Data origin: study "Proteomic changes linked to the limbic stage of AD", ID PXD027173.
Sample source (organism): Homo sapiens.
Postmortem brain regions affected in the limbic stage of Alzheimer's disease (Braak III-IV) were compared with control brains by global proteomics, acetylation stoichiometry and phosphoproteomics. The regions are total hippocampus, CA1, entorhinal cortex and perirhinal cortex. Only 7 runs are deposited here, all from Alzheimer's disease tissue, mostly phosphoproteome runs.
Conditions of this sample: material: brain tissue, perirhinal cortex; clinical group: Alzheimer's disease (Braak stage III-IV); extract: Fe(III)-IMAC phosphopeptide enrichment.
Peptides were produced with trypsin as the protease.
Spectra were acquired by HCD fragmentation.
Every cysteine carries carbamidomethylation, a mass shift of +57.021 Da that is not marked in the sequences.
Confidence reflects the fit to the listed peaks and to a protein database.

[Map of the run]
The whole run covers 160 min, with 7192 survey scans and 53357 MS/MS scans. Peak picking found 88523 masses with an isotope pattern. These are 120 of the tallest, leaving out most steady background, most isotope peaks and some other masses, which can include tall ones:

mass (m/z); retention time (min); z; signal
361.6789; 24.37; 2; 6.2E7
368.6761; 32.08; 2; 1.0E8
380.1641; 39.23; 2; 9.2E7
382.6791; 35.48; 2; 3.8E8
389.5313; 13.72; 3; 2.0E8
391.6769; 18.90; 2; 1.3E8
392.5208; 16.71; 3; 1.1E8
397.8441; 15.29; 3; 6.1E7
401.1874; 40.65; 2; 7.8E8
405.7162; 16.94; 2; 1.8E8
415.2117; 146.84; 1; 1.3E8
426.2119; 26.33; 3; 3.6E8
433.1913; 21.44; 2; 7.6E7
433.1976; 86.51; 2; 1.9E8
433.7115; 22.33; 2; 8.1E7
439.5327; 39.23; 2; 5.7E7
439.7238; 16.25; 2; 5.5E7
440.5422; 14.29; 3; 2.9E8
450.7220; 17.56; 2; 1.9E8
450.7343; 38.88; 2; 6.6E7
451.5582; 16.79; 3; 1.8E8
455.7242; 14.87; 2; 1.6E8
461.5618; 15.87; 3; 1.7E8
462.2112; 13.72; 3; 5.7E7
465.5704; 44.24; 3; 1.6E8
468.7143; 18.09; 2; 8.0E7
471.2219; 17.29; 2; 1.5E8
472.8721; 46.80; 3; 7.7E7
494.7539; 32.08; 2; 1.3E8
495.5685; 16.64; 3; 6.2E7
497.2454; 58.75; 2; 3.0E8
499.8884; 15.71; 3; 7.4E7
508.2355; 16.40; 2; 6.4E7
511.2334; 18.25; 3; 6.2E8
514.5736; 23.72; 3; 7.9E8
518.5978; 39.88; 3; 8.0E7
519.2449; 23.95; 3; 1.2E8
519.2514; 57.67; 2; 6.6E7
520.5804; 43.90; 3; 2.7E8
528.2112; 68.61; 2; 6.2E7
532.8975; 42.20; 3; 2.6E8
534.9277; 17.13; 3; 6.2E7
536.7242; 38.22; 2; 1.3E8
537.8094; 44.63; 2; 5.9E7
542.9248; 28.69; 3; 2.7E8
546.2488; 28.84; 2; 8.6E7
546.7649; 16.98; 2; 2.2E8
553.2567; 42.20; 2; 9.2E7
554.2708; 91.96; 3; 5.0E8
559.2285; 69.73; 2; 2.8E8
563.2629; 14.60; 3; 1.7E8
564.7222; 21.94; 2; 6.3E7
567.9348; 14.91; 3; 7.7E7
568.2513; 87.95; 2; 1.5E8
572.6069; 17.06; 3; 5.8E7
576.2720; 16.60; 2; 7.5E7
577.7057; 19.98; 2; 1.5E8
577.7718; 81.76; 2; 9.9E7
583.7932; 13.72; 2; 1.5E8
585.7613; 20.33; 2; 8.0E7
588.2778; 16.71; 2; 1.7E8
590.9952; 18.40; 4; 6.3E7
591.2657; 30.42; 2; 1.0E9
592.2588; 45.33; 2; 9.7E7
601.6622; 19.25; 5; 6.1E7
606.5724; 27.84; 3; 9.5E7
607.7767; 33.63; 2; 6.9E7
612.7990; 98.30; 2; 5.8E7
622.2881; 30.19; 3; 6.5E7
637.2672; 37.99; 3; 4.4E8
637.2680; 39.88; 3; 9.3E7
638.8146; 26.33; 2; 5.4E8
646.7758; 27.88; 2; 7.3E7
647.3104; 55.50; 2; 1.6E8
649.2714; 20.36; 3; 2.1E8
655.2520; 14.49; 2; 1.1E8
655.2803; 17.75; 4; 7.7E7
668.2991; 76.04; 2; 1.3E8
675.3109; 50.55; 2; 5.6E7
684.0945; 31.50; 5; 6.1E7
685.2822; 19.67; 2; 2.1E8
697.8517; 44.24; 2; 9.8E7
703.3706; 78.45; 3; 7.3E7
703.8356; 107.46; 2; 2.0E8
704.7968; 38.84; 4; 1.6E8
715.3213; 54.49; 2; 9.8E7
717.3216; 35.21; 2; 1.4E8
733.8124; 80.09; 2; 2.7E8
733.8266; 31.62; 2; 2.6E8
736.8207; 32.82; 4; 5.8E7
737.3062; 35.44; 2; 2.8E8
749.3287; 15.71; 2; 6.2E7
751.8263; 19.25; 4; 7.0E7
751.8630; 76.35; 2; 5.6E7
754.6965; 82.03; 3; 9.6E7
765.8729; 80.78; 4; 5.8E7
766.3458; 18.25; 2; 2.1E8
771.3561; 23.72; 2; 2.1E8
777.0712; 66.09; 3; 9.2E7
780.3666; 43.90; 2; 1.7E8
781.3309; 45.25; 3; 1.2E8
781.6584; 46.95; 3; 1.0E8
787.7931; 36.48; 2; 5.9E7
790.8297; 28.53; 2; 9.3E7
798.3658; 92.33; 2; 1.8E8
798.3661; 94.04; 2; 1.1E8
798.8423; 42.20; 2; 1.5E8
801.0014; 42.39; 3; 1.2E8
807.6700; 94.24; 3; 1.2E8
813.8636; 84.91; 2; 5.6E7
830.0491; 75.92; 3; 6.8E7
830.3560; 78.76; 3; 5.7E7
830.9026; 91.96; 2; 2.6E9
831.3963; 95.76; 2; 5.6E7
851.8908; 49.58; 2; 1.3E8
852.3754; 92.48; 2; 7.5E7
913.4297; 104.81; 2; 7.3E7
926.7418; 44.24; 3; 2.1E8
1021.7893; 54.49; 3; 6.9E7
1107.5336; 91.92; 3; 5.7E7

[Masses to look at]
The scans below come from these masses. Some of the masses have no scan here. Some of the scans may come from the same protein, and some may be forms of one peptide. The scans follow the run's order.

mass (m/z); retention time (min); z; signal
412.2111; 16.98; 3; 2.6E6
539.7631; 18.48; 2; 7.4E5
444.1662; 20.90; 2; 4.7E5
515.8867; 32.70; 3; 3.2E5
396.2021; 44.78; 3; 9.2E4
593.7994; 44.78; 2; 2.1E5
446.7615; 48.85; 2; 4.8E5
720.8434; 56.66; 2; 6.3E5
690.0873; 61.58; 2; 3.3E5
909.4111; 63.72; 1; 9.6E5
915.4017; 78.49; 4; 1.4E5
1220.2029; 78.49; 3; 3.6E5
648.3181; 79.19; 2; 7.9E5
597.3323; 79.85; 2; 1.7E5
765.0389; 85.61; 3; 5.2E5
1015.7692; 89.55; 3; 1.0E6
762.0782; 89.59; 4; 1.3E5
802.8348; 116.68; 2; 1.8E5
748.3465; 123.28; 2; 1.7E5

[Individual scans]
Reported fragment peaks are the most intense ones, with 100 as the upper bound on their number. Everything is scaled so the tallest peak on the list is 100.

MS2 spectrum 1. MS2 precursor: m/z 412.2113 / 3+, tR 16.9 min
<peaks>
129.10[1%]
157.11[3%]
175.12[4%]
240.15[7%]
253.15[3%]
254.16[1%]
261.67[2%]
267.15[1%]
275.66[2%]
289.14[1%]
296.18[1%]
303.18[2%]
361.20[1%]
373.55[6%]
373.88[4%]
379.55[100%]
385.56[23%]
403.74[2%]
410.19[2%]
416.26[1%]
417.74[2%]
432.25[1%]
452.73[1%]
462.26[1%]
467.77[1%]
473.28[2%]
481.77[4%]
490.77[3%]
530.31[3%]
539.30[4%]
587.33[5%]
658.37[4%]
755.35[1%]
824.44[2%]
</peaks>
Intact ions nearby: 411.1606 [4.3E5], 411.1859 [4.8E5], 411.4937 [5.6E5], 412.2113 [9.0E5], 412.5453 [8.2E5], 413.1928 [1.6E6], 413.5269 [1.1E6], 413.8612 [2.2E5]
Putative peptide: RRPS[Phospho]AGGGLQR (0.99)
Source protein: Proline-rich protein 36 (PRR36, Q9H6K5)
Assignments: 175.12 is y1, 303.18 is y2, 416.26 is y3, 473.28 is y4, 530.31 is y5, 587.33 is y6, 658.37 is y7, 157.11 is b2²⁺, 289.14 is b4²⁺, 410.19 is b8²⁺, 824.44 is y9-H3PO4, 490.77 is y10-H3PO4²⁺, 296.18 is b2-NH3, 240.15 is b4-H3PO4²⁺, 275.66 is b5-H3PO4²⁺, 361.20 is b8-H3PO4²⁺, 417.74 is b9-H3PO4²⁺, 481.77 is b10-H3PO4²⁺, 379.55 is prec-H3PO4³⁺, 254.16 is RP internal

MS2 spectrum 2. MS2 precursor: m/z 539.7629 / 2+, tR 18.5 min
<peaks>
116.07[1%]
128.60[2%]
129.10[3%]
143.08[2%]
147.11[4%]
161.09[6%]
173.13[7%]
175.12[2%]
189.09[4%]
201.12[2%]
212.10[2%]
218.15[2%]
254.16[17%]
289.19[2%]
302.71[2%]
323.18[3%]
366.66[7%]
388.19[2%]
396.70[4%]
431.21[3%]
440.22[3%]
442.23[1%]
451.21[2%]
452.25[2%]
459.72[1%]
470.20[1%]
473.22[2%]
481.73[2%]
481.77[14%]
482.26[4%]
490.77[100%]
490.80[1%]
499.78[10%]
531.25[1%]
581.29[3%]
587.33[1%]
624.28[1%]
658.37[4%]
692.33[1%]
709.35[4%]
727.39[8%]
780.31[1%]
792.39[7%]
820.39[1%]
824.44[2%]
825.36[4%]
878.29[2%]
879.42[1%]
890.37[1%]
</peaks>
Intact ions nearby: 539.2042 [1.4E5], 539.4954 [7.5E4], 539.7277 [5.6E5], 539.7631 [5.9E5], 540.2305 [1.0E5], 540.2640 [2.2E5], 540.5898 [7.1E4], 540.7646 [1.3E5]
Compared with scan 1, this peptide measures about 156.10 Da lighter. The peaks in common include that scan's y1, y6 and y7.
Putative peptide: RPS[Phospho]AGGGLQR (0.99)
Source protein: Proline-rich protein 36 (PRR36, Q9H6K5)
Assignments: 175.12 is y1, 587.33 is y6, 658.37 is y7, 825.36 is y8, 254.16 is b2, 727.39 is y8-H3PO4, 824.44 is y9-H3PO4, 323.18 is b3-H3PO4, 490.77 is prec-H3PO4²⁺, 531.25 is prec-NH3²⁺

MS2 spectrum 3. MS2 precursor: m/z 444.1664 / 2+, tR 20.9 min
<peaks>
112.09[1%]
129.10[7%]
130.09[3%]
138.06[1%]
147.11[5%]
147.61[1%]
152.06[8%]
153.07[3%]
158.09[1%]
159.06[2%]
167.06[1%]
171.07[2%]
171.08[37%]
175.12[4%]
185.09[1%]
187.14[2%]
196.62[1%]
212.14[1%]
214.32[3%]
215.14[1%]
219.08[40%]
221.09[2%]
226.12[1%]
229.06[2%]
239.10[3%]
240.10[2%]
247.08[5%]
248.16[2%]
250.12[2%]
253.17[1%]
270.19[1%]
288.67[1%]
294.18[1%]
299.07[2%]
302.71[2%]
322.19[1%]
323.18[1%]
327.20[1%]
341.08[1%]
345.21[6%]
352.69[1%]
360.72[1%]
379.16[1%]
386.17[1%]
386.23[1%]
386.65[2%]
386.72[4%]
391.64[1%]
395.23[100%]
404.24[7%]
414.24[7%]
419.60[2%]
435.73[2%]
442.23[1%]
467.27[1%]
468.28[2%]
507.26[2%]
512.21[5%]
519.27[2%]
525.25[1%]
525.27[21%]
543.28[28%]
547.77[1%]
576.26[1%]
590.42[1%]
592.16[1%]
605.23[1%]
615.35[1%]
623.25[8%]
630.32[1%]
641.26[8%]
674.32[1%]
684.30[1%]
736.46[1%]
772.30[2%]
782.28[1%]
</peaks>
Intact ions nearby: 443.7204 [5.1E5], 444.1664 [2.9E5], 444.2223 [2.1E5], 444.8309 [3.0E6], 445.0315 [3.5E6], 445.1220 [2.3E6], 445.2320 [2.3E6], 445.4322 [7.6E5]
Putative peptide: DMES[Phospho]PTK (0.99)
Source protein: Microtubule-associated protein 4 (MAP4, P27816)
Assignments: 147.11 is y1, 248.16 is y2, 345.21 is y3, 512.21 is y4, 641.26 is y5, 772.30 is y6, 386.65 is y6²⁺, 247.08 is b2, 129.10 is y1-H2O, 130.09 is y1-NH3, 327.20 is y3-H2O, 414.24 is y4-H3PO4, 543.28 is y5-H3PO4, 623.25 is y5-H2O, 674.32 is y6-H3PO4, 229.06 is b2-H2O, 219.08 is a2

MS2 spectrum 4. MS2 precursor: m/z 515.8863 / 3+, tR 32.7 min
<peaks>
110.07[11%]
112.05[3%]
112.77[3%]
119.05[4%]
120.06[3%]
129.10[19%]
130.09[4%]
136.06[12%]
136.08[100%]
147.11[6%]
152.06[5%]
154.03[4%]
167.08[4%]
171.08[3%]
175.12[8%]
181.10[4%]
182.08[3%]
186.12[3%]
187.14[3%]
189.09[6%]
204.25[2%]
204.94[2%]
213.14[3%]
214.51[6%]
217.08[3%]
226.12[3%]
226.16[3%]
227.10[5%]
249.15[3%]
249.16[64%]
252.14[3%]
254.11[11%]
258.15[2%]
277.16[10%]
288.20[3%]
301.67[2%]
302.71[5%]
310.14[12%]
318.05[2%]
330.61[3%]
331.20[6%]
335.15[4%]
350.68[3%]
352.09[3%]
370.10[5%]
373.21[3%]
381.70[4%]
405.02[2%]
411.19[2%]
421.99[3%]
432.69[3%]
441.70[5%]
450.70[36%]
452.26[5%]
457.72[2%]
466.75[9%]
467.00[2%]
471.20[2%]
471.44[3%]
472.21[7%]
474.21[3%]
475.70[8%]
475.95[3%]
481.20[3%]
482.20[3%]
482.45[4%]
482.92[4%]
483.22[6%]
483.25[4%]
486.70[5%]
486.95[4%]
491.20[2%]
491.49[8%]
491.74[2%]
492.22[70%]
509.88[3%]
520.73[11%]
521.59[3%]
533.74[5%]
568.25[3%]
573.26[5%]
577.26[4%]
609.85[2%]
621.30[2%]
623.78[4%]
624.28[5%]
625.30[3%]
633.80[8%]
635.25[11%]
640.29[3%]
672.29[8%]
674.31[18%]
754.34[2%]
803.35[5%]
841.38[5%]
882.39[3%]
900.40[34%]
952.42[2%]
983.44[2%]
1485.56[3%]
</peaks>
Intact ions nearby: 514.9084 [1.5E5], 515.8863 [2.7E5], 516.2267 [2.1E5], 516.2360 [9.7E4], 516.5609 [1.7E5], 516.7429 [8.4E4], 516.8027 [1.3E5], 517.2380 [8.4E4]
Putative peptide: YLSTT[Phospho]PETTHCR (0.95)
Source protein: Zinc finger and BTB domain-containing protein 20 (ZBTB20, Q9HC78)
Assignments: 175.12 is y1, 335.15 is y2, 472.21 is y3, 573.26 is y4, 674.31 is y5, 803.35 is y6, 900.40 is y7, 450.70 is y7²⁺, 635.25 is y10²⁺, 277.16 is b2, 882.39 is y7-H2O, 441.70 is y7-H2O²⁺, 983.44 is y8-H3PO4, 492.22 is y8-H3PO4²⁺, 249.16 is a2, 509.88 is prec-H2O³⁺, 171.08 is ST-H2O internal, 189.09 is ST internal, 227.10 is PE internal, 352.09 is STT[Phospho]-H2O internal, 370.10 is STT[Phospho] internal, 110.07 is Imm-H, 136.08 is Imm-Y

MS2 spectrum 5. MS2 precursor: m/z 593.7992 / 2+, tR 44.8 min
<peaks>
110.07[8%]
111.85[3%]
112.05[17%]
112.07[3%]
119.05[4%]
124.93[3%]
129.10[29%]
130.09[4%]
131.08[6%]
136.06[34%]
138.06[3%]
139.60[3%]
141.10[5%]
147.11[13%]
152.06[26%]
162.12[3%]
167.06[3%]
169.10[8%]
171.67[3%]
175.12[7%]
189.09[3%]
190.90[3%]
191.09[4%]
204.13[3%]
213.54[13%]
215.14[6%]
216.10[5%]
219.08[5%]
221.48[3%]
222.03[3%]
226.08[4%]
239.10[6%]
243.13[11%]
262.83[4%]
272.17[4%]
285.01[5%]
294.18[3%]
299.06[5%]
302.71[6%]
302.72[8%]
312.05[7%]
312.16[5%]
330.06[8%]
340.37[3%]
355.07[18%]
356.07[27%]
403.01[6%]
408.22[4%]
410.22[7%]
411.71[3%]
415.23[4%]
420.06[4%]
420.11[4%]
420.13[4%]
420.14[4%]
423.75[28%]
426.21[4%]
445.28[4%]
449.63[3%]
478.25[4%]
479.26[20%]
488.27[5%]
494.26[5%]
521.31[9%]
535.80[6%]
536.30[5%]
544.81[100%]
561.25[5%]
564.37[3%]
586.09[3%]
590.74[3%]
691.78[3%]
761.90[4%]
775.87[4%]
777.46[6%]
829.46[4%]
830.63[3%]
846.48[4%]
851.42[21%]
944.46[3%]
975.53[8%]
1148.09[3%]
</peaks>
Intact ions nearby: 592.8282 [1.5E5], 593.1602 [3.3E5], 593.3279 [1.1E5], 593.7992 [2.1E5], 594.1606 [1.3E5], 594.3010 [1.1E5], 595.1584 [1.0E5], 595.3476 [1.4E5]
Putative peptide: IES[Phospho]QKLNFK (0.99)
Source protein: Microtubule-associated protein 4 (MAP4, P27816)
Assignments: 147.11 is y1, 294.18 is y2, 408.22 is y3, 521.31 is y4, 777.46 is y6, 944.46 is y7, 243.13 is b2, 129.10 is y1-H2O, 130.09 is y1-NH3, 846.48 is y7-H3PO4, 423.75 is y7-H3PO4²⁺, 975.53 is y8-H3PO4, 488.27 is y8-H3PO4²⁺, 312.16 is b3-H3PO4, 215.14 is a2, 544.81 is prec-H3PO4²⁺

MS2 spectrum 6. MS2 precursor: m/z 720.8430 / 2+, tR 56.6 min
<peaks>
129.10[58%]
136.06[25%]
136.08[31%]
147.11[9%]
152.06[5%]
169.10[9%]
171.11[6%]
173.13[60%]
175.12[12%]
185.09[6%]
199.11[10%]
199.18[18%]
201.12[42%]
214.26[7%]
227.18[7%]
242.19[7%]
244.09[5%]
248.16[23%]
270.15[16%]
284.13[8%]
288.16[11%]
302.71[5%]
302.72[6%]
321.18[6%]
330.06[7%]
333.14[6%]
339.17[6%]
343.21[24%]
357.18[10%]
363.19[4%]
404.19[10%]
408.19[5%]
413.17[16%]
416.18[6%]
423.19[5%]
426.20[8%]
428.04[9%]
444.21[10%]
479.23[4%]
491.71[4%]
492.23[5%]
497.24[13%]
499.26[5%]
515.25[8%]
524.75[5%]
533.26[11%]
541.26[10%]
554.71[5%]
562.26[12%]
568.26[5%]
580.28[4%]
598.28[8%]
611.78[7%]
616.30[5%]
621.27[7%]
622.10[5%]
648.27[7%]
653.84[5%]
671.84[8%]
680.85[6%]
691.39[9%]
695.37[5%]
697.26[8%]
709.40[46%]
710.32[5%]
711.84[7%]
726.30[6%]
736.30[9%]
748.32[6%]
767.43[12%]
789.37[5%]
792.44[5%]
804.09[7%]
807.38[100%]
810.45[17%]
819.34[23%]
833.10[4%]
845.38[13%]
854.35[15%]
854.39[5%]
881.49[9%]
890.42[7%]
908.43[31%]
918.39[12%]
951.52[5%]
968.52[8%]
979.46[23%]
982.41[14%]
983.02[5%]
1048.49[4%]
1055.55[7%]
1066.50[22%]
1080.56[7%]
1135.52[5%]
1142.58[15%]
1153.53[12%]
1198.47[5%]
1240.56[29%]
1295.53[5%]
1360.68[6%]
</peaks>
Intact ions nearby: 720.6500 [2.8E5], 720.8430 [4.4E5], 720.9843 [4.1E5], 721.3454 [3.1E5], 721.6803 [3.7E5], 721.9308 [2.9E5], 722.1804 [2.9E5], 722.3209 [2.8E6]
Putative peptide: SLSSSATPLSS[Phospho]PAR (0.85) or SLSSSATPLS[Phospho]SPAR (0.10)
The doubt is over which residue is modified.
Source protein: Proline-rich protein 36 (PRR36, Q9H6K5)
Assignments for the first candidate: 175.12 is y1, 343.21 is y3, 710.32 is y6, 807.38 is y7, 404.19 is y7²⁺, 908.43 is y8, 979.46 is y9, 1066.50 is y10, 1153.53 is y11, 1240.56 is y12, 201.12 is b2, 288.16 is b3, 533.26 is b6, 499.26 is y5-H3PO4, 709.40 is y7-H3PO4, 789.37 is y7-H2O, 810.45 is y8-H3PO4, 890.42 is y8-H2O, 881.49 is y9-H3PO4, 968.52 is y10-H3PO4, 1048.49 is y10-H2O, 524.75 is y10-H2O²⁺, 1055.55 is y11-H3PO4, 1135.52 is y11-H2O, 568.26 is y11-H2O²⁺, 1142.58 is y12-H3PO4, 611.78 is y12-H2O²⁺, 270.15 is b3-H2O, 357.18 is b4-H2O, 444.21 is b5-H2O, 515.25 is b6-H2O, 616.30 is b7-H2O, 173.13 is a2, 711.84 is prec-H2O²⁺, 169.10 is PA internal, 171.11 is TP-CO internal, 199.11 is TP internal, 333.14 is SSSA internal

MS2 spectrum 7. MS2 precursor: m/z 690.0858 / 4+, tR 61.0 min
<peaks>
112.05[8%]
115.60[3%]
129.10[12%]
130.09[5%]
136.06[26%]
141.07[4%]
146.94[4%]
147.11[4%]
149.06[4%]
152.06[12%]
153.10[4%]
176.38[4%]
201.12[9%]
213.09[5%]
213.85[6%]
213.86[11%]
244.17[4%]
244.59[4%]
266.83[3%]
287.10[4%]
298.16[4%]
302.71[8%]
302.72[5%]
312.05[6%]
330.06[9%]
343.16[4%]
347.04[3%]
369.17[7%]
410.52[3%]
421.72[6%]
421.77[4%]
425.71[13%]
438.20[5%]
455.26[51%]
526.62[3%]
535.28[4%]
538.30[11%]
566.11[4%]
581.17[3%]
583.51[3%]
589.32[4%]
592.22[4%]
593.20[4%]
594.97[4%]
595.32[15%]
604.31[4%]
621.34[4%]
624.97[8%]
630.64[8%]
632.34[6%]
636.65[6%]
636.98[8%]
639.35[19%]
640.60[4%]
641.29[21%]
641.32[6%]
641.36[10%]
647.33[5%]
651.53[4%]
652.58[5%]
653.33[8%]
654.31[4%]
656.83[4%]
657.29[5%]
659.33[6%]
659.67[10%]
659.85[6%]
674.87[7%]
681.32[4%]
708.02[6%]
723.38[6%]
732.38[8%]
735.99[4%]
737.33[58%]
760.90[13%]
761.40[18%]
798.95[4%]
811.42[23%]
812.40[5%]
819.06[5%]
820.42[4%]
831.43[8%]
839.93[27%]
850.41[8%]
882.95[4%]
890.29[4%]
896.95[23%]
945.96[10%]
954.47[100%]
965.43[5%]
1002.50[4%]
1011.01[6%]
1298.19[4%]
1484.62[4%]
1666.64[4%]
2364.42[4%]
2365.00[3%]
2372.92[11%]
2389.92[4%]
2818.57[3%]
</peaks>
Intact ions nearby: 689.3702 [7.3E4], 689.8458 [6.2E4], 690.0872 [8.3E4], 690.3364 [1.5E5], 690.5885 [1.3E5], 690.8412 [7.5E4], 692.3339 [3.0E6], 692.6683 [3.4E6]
Putative peptide: DGIARPEEGRPVVSGTGNDITT[Phospho]PPNK (0.85)
Source protein: a variant or close relative of Microtubule-associated protein 4 (MAP4, P27816)
Assignments: 147.11 is y1, 455.26 is y4, 737.33 is y6, 369.17 is y6²⁺, 850.41 is y7, 425.71 is y7²⁺, 965.43 is y8, 630.64 is y18³⁺, 732.38 is b14²⁺, 760.90 is b15²⁺, 811.42 is b16²⁺, 839.93 is b17²⁺, 896.95 is b18²⁺, 954.47 is b19²⁺, 636.65 is b19³⁺, 1011.01 is b20²⁺, 708.02 is b21³⁺, 129.10 is y1-H2O, 130.09 is y1-NH3, 538.30 is y5-H3PO4, 639.35 is y6-H3PO4, 723.38 is b14-H2O²⁺, 945.96 is b19-NH3²⁺, 1002.50 is b20-NH3²⁺, 287.10 is GND internal, 343.16 is NDI internal, 636.98 is b19³⁺ M+1, 761.40 is b15²⁺ M+1

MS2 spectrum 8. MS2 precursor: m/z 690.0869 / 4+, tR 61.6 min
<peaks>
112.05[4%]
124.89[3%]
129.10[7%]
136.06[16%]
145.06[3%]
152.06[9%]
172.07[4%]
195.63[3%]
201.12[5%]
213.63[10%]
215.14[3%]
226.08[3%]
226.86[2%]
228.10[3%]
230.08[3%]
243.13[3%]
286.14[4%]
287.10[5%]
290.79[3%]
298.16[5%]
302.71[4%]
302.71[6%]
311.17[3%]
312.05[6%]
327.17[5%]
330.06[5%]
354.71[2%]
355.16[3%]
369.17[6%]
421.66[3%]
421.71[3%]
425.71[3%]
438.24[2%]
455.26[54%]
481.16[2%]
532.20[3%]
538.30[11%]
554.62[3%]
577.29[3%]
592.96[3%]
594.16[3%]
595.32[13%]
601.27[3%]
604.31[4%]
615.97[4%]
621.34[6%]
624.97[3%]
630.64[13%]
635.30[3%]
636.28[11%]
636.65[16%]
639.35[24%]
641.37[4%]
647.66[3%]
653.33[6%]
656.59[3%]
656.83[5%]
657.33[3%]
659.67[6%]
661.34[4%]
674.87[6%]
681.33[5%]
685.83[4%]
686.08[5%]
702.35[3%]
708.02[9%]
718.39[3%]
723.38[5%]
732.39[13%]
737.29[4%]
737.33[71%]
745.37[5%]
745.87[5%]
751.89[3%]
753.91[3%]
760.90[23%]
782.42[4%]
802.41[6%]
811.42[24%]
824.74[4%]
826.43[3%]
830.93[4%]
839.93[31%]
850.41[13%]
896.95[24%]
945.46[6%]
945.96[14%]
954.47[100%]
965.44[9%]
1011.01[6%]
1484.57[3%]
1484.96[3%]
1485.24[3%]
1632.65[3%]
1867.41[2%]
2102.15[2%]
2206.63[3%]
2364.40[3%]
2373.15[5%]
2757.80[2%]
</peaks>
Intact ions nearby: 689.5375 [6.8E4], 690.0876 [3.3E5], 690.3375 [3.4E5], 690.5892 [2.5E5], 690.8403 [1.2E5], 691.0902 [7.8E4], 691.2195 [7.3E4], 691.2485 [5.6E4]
Same precursor as scan 7. Shared peaks include scan 7's b21³⁺, y4, y6, y6²⁺, y7, y7²⁺, y8 and y18³⁺.
Putative peptide: DGIARPEEGRPVVSGTGNDITT[Phospho]PPNK (0.90)
Source protein: a variant or close relative of Microtubule-associated protein 4 (MAP4, P27816)
Assignments: 455.26 is y4, 636.28 is y5, 737.33 is y6, 369.17 is y6²⁺, 850.41 is y7, 425.71 is y7²⁺, 965.44 is y8, 945.46 is y18²⁺, 630.64 is y18³⁺, 824.74 is y23³⁺, 286.14 is b3, 732.39 is b14²⁺, 760.90 is b15²⁺, 811.42 is b16²⁺, 839.93 is b17²⁺, 896.95 is b18²⁺, 954.47 is b19²⁺, 636.65 is b19³⁺, 1011.01 is b20²⁺, 708.02 is b21³⁺, 129.10 is y1-H2O, 438.24 is y4-NH3, 538.30 is y5-H3PO4, 639.35 is y6-H3PO4, 723.38 is b14-H2O²⁺, 751.89 is b15-H2O²⁺, 802.41 is b16-H2O²⁺, 830.93 is b17-H2O²⁺, 945.96 is b19-NH3²⁺, 145.06 is a2, 685.83 is prec-NH3⁴⁺, 172.07 is GN internal, 215.14 is IT internal, 230.08 is ND internal, 287.10 is GND internal, 686.08 is prec-NH3⁴⁺ M+1

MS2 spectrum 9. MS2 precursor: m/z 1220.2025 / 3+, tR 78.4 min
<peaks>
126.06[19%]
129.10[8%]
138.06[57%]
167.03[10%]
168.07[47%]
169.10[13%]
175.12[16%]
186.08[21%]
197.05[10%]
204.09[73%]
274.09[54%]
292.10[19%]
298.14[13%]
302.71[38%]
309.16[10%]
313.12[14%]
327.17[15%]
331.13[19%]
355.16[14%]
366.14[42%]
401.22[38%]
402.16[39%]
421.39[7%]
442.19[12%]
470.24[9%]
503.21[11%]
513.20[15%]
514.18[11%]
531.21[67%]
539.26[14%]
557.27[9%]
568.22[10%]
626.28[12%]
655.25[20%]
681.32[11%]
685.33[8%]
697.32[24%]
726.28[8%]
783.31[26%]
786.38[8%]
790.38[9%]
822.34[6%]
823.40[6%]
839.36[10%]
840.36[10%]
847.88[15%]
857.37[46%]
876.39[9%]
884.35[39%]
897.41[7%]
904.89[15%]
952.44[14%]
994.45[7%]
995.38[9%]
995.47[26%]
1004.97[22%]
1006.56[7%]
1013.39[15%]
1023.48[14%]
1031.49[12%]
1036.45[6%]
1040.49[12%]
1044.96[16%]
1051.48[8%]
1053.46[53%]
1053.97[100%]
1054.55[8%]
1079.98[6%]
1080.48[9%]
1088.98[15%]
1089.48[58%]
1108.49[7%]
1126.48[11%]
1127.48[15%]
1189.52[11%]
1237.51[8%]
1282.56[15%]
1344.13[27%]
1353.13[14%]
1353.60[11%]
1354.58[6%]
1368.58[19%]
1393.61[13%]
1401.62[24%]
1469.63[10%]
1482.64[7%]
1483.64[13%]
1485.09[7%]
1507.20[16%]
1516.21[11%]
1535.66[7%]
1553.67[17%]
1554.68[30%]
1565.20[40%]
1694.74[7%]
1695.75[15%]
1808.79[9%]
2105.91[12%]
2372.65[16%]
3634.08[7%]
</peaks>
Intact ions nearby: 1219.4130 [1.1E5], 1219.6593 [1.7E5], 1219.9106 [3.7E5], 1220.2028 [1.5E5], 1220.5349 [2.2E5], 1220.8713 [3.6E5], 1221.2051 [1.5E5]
Putative peptide: DSQAEPTQPEQAAEAPAEGGPQTNQLETGASS[Phospho]PER (0.99)
Source protein: Zinc finger and BTB domain-containing protein 20 (ZBTB20, Q9HC78)
Assignments: 175.12 is y1, 401.22 is y3, 568.22 is y4, 655.25 is y5, 726.28 is y6, 783.31 is y7, 884.35 is y8, 1013.39 is y9, 1126.48 is y10, 1368.58 is y12, 1469.63 is y13, 1694.74 is y15, 847.88 is y15²⁺, 876.39 is y16²⁺, 1808.79 is y17, 904.89 is y17²⁺, 2105.91 is y20, 1053.46 is y20²⁺, 1088.98 is y21²⁺, 1401.62 is y27²⁺, 331.13 is b3, 402.16 is b4, 531.21 is b5, 857.37 is b8, 1282.56 is b12, 1353.60 is b13, 1482.64 is b14, 1553.67 is b15, 470.24 is y4-H3PO4, 557.27 is y5-H3PO4, 685.33 is y7-H3PO4, 786.38 is y8-H3PO4, 995.38 is y9-H2O, 1237.51 is y11-NH3, 1044.96 is y20-NH3²⁺, 1079.98 is y21-H2O²⁺, 1080.48 is y21-NH3²⁺, 313.12 is b3-H2O, 513.20 is b5-H2O, 514.18 is b5-NH3, 839.36 is b8-H2O, 1535.66 is b15-H2O, 503.21 is a5, 298.14 is AEP internal, 309.16 is PTQ-H2O internal, 327.17 is PTQ internal, 355.16 is QPE internal, 626.28 is PEQAAE internal, 681.32 is PTQPEQ internal, 840.36 is b8-H2O M+1, 1053.97 is y20²⁺ M+1, 1127.48 is y10 M+1, 1554.68 is b15 M+1

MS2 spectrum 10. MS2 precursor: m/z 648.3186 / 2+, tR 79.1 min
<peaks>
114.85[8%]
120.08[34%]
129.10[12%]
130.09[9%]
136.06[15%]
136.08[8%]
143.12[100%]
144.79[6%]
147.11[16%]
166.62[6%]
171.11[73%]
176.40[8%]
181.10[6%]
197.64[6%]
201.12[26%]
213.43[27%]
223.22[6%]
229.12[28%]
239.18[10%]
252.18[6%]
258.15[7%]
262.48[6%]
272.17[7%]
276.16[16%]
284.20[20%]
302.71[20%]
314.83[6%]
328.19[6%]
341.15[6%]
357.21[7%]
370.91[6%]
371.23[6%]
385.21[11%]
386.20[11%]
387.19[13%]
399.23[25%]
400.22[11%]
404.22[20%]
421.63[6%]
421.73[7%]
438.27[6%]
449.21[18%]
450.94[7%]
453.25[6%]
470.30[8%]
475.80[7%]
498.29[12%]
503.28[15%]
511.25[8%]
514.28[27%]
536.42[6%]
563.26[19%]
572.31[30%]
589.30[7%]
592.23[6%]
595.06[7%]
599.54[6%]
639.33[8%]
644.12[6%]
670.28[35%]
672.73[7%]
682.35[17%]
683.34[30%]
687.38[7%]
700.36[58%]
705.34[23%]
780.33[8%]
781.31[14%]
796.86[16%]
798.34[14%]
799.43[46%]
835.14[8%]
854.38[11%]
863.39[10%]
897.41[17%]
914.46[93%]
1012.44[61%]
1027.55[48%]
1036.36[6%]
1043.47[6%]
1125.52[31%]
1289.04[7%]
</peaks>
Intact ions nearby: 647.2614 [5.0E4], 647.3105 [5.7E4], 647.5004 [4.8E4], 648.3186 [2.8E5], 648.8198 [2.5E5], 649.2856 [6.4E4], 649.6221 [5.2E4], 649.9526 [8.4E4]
Putative peptide: GILDVQS[Phospho]VQEK (0.99)
Source protein: Small VCP/p97-interacting protein (SVIP, Q8NHG7)
Assignments: 147.11 is y1, 276.16 is y2, 404.22 is y3, 503.28 is y4, 670.28 is y5, 798.34 is y6, 897.41 is y7, 449.21 is y7²⁺, 1012.44 is y8, 1125.52 is y9, 563.26 is y9²⁺, 171.11 is b2, 284.20 is b3, 399.23 is b4, 498.29 is b5, 129.10 is y1-H2O, 130.09 is y1-NH3, 258.15 is y2-H2O, 386.20 is y3-H2O, 387.19 is y3-NH3, 572.31 is y5-H3PO4, 700.36 is y6-H3PO4, 780.33 is y6-H2O, 781.31 is y6-NH3, 799.43 is y7-H3PO4, 400.22 is y7-H3PO4²⁺, 914.46 is y8-H3PO4, 1027.55 is y9-H3PO4, 514.28 is y9-H3PO4²⁺, 143.12 is a2, 371.23 is a4, 470.30 is a5, 201.12 is LD-CO internal, 229.12 is LD internal, 328.19 is LDV internal

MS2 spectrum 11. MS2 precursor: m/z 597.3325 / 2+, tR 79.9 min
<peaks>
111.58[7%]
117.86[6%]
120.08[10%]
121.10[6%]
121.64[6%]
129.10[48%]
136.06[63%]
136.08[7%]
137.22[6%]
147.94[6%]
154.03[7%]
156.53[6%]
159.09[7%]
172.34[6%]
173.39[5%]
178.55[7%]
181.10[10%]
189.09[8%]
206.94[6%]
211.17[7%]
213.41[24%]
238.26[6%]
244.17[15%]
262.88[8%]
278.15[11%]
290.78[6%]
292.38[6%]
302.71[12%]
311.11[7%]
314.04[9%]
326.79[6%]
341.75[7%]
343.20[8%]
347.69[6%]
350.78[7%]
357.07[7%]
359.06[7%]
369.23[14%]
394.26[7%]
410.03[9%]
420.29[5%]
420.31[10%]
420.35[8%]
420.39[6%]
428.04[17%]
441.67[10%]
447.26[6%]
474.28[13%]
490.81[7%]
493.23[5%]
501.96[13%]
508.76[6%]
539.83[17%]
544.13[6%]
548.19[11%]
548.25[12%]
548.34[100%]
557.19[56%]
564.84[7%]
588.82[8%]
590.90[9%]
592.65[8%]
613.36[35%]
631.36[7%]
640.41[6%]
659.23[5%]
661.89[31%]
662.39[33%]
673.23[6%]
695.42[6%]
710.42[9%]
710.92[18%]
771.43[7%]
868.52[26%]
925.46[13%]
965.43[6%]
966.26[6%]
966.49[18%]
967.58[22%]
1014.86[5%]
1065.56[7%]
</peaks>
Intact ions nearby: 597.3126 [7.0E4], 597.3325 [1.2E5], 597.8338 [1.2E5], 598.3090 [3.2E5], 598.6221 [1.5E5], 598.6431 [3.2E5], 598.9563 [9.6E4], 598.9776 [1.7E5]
Putative peptide: KVDLTLLS[Phospho]PK (0.85) or KVDLT[Phospho]LLSPK (0.10)
The doubt is over which residue is modified.
Source protein: a variant or close relative of Microtubule-associated protein 4 (MAP4, P27816)
Assignments for the first candidate: 244.17 is y2, 966.49 is y8, 1065.56 is y9, 343.20 is b3, 129.10 is y1-H2O, 640.41 is y6-H3PO4, 868.52 is y8-H3PO4, 967.58 is y9-H3PO4, 548.34 is prec-H3PO4²⁺, 588.82 is prec-NH3²⁺

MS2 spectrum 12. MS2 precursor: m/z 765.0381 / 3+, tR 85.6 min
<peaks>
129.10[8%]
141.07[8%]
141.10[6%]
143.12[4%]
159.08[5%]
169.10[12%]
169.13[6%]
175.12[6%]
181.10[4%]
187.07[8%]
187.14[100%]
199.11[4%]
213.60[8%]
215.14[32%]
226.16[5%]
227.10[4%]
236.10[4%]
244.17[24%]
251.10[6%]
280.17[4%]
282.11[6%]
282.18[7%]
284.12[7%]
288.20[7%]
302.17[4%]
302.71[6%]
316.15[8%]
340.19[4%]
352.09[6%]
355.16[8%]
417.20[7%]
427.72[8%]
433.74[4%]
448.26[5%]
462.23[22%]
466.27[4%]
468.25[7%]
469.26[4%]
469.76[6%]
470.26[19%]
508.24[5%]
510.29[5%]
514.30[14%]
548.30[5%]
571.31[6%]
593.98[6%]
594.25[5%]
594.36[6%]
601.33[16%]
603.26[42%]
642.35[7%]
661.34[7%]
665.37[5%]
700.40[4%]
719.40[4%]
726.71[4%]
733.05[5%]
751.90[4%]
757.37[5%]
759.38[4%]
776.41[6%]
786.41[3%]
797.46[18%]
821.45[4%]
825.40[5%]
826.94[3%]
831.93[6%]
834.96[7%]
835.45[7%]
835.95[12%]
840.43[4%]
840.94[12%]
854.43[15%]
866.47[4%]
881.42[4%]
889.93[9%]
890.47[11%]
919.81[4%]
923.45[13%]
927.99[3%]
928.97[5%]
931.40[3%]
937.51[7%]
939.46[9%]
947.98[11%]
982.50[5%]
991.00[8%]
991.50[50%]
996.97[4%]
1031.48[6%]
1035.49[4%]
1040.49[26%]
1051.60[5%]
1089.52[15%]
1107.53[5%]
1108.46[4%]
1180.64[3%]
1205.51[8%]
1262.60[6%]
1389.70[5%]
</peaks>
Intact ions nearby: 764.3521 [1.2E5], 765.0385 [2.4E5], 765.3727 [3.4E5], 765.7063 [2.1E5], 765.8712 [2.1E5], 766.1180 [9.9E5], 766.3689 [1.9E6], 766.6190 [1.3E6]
Putative peptide: TLSDVEDQKELAS[Phospho]PVSPELR (0.99)
Source protein: E3 ubiquitin-protein ligase UBR4 (UBR4, Q5T4S7)
Assignments: 175.12 is y1, 288.20 is y2, 514.30 is y4, 601.33 is y5, 700.40 is y6, 797.46 is y7, 1035.49 is y9, 215.14 is b2, 302.17 is b3, 417.20 is b4, 866.47 is y8-H3PO4, 433.74 is y8-H3PO4²⁺, 937.51 is y9-H3PO4, 469.26 is y9-H3PO4²⁺, 840.43 is y15-H3PO4²⁺, 991.00 is y18-H3PO4²⁺, 1031.48 is y18-NH3²⁺, 187.14 is a2, 316.15 is LSD internal, 340.19 is PEL internal

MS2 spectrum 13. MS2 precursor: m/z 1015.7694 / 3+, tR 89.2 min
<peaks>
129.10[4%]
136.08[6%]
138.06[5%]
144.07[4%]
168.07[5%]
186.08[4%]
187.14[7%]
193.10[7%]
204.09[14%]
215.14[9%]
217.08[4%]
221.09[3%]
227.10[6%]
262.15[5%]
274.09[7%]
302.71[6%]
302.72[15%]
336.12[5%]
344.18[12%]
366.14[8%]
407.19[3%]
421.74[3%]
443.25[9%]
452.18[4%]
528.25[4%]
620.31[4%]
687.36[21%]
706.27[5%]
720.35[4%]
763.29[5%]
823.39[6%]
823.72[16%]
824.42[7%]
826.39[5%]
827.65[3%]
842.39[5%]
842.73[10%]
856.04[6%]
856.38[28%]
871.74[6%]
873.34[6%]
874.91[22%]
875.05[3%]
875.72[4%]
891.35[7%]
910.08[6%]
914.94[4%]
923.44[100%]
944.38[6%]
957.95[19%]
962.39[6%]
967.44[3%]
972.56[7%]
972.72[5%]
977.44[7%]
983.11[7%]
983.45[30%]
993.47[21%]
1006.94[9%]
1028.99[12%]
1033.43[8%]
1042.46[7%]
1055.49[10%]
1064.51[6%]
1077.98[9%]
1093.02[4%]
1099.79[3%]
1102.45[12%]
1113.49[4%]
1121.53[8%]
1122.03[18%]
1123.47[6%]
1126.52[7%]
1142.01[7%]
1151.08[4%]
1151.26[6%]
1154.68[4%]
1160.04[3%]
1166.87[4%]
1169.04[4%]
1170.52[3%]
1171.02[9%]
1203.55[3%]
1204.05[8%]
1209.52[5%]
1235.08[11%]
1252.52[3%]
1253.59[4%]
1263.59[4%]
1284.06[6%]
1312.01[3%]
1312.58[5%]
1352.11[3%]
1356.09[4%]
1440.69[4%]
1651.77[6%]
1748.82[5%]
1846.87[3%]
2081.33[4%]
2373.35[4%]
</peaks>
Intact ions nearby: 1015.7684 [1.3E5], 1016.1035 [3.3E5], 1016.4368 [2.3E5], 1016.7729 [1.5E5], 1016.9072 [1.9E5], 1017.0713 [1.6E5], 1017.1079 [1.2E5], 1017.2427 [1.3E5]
Putative peptide: GYDSGPEGGAAAS[Phospho]PPPDAELAACHPAAWSR (0.99)
Source protein: Proline-rich protein 36 (PRR36, Q9H6K5)
Assignments: 262.15 is y2, 687.36 is y6, 344.18 is y6²⁺, 824.42 is y7, 1055.49 is y9, 528.25 is y9²⁺, 1126.52 is y10, 620.31 is y11²⁺, 720.35 is y13²⁺, 1651.77 is y15, 826.39 is y15²⁺, 1748.82 is y16, 874.91 is y16²⁺, 923.44 is y17²⁺, 1006.94 is y18²⁺, 1042.46 is y19²⁺, 1077.98 is y20²⁺, 1113.49 is y21²⁺, 1142.01 is y22²⁺, 1170.52 is y23²⁺, 221.09 is b2, 336.12 is b3, 706.27 is b7, 763.29 is b8, 891.35 is b10, 962.39 is b11, 1033.43 is b12, 914.94 is y17-NH3²⁺, 957.95 is y18-H3PO4²⁺, 993.47 is y19-H3PO4²⁺, 1028.99 is y20-H3PO4²⁺, 1064.51 is y21-H3PO4²⁺, 1093.02 is y22-H3PO4²⁺, 1121.53 is y23-H3PO4²⁺, 873.34 is b10-H2O, 944.38 is b11-H2O, 1102.45 is b13-H3PO4, 193.10 is a2, 983.11 is prec-H3PO4³⁺, 227.10 is PE internal, 407.19 is PPPD internal, 136.08 is Imm-Y, 1122.03 is y23-H3PO4²⁺ M+1

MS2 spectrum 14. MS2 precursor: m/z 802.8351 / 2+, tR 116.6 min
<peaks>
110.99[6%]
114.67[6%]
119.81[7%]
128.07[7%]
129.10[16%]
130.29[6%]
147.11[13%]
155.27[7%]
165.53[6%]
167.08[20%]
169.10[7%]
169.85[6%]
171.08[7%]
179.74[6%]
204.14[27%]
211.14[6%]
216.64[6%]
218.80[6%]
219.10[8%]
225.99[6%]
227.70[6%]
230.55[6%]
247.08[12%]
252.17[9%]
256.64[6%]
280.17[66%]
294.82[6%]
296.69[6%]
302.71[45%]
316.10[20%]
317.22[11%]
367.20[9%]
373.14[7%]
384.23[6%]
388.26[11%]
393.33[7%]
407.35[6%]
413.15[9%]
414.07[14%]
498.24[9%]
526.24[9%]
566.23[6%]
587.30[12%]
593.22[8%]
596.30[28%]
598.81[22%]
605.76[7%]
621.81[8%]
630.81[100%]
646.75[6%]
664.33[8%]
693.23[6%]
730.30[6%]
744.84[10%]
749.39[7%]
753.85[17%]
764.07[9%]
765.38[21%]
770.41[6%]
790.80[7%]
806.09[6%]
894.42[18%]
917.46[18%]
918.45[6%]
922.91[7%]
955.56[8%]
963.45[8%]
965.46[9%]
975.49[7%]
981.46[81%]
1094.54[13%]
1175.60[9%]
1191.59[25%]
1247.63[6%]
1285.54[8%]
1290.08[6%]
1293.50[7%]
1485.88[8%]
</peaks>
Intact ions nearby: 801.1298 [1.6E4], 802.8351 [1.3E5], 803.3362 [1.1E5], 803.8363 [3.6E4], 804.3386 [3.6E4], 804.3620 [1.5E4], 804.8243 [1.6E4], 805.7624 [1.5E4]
Putative peptide: DMS[Phospho]PLSETEM[Oxidation]ALGK (0.99)
Source protein: Microtubule-associated protein 4 (MAP4, P27816)
Assignments: 147.11 is y1, 204.14 is y2, 317.22 is y3, 388.26 is y4, 664.33 is y6, 765.38 is y7, 894.42 is y8, 981.46 is y9, 1094.54 is y10, 1191.59 is y11, 596.30 is y11²⁺, 247.08 is b2, 414.07 is b3, 129.10 is y1-H2O, 917.46 is y9-CH4SO, 963.45 is y9-H2O, 587.30 is y11-H2O²⁺, 630.81 is y12-H3PO4²⁺, 316.10 is b3-H3PO4, 413.15 is b4-H3PO4, 526.24 is b5-H3PO4, 693.23 is b6-H2O, 753.85 is prec-H3PO4²⁺, 211.14 is PL internal

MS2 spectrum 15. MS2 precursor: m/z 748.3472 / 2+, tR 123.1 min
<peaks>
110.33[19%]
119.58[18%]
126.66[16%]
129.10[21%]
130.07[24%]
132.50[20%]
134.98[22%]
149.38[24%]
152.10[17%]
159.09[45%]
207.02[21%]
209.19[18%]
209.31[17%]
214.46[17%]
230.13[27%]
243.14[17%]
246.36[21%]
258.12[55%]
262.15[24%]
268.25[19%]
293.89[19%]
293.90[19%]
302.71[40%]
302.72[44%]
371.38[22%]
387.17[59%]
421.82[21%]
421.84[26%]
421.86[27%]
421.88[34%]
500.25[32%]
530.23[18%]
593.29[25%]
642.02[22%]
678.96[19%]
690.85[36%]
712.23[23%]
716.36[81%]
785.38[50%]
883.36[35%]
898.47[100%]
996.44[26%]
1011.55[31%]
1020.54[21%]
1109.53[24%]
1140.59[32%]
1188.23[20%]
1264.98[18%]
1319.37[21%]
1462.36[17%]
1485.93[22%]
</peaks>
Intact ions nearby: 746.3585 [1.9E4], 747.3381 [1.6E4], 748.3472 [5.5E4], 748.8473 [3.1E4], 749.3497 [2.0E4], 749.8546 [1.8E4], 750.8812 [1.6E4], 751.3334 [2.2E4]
Putative peptide: WAELLS[Phospho]PLDESR (0.99)
Source protein: Proline-rich protein 36 (PRR36, Q9H6K5)
Assignments: 262.15 is y2, 716.36 is y6, 883.36 is y7, 996.44 is y8, 1109.53 is y9, 258.12 is b2, 387.17 is b3, 500.25 is b4, 785.38 is y7-H3PO4, 898.47 is y8-H3PO4, 1011.55 is y9-H3PO4, 1140.59 is y10-H3PO4, 230.13 is a2, 243.14 is EL internal, 159.09 is Imm-W

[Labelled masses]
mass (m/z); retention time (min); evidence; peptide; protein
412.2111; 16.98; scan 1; RRPS[Phospho]AGGGLQR; PRR36
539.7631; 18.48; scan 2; RPS[Phospho]AGGGLQR; PRR36
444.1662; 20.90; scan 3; DMES[Phospho]PTK; MAP4
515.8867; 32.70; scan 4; YLSTT[Phospho]PETTHCR; ZBTB20
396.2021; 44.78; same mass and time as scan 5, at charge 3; IES[Phospho]QKLNFK; MAP4
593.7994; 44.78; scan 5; IES[Phospho]QKLNFK; MAP4
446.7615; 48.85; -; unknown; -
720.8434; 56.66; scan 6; SLSSSATPLSS[Phospho]PAR (site uncertain); PRR36
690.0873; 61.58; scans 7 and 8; DGIARPEEGRPVVSGTGNDITT[Phospho]PPNK; a variant or close relative of MAP4
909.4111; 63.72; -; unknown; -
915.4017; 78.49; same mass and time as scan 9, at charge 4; DSQAEPTQPEQAAEAPAEGGPQTNQLETGASS[Phospho]PER; ZBTB20
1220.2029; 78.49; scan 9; DSQAEPTQPEQAAEAPAEGGPQTNQLETGASS[Phospho]PER; ZBTB20
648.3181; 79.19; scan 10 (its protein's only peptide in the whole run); GILDVQS[Phospho]VQEK; SVIP (rests on one peptide)
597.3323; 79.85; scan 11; KVDLTLLS[Phospho]PK (site uncertain); a variant or close relative of MAP4
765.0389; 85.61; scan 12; TLSDVEDQKELAS[Phospho]PVSPELR; UBR4
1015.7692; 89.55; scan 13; GYDSGPEGGAAAS[Phospho]PPPDAELAACHPAAWSR; PRR36
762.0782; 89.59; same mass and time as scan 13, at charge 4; GYDSGPEGGAAAS[Phospho]PPPDAELAACHPAAWSR; PRR36
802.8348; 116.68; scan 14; DMS[Phospho]PLSETEM[Oxidation]ALGK; MAP4
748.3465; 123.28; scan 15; WAELLS[Phospho]PLDESR; PRR36

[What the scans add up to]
- Scans 1, 2, 6, 13 and 15: 5 peptides of Proline-rich protein 36 (PRR36, Q9H6K5). These scans cover residues 226-236, 241-254, 1135-1164 and 1305-1316 of its 1346 residues.
- Scans 3, 5, 7, 8, 11 and 14: 5 peptides of Microtubule-associated protein 4 (MAP4, P27816) or of its close relatives.
- Scans 4 and 9: 2 peptides of Zinc finger and BTB domain-containing protein 20 (ZBTB20, Q9HC78). These scans cover residues 301-312 and 401-435 of its 741 residues.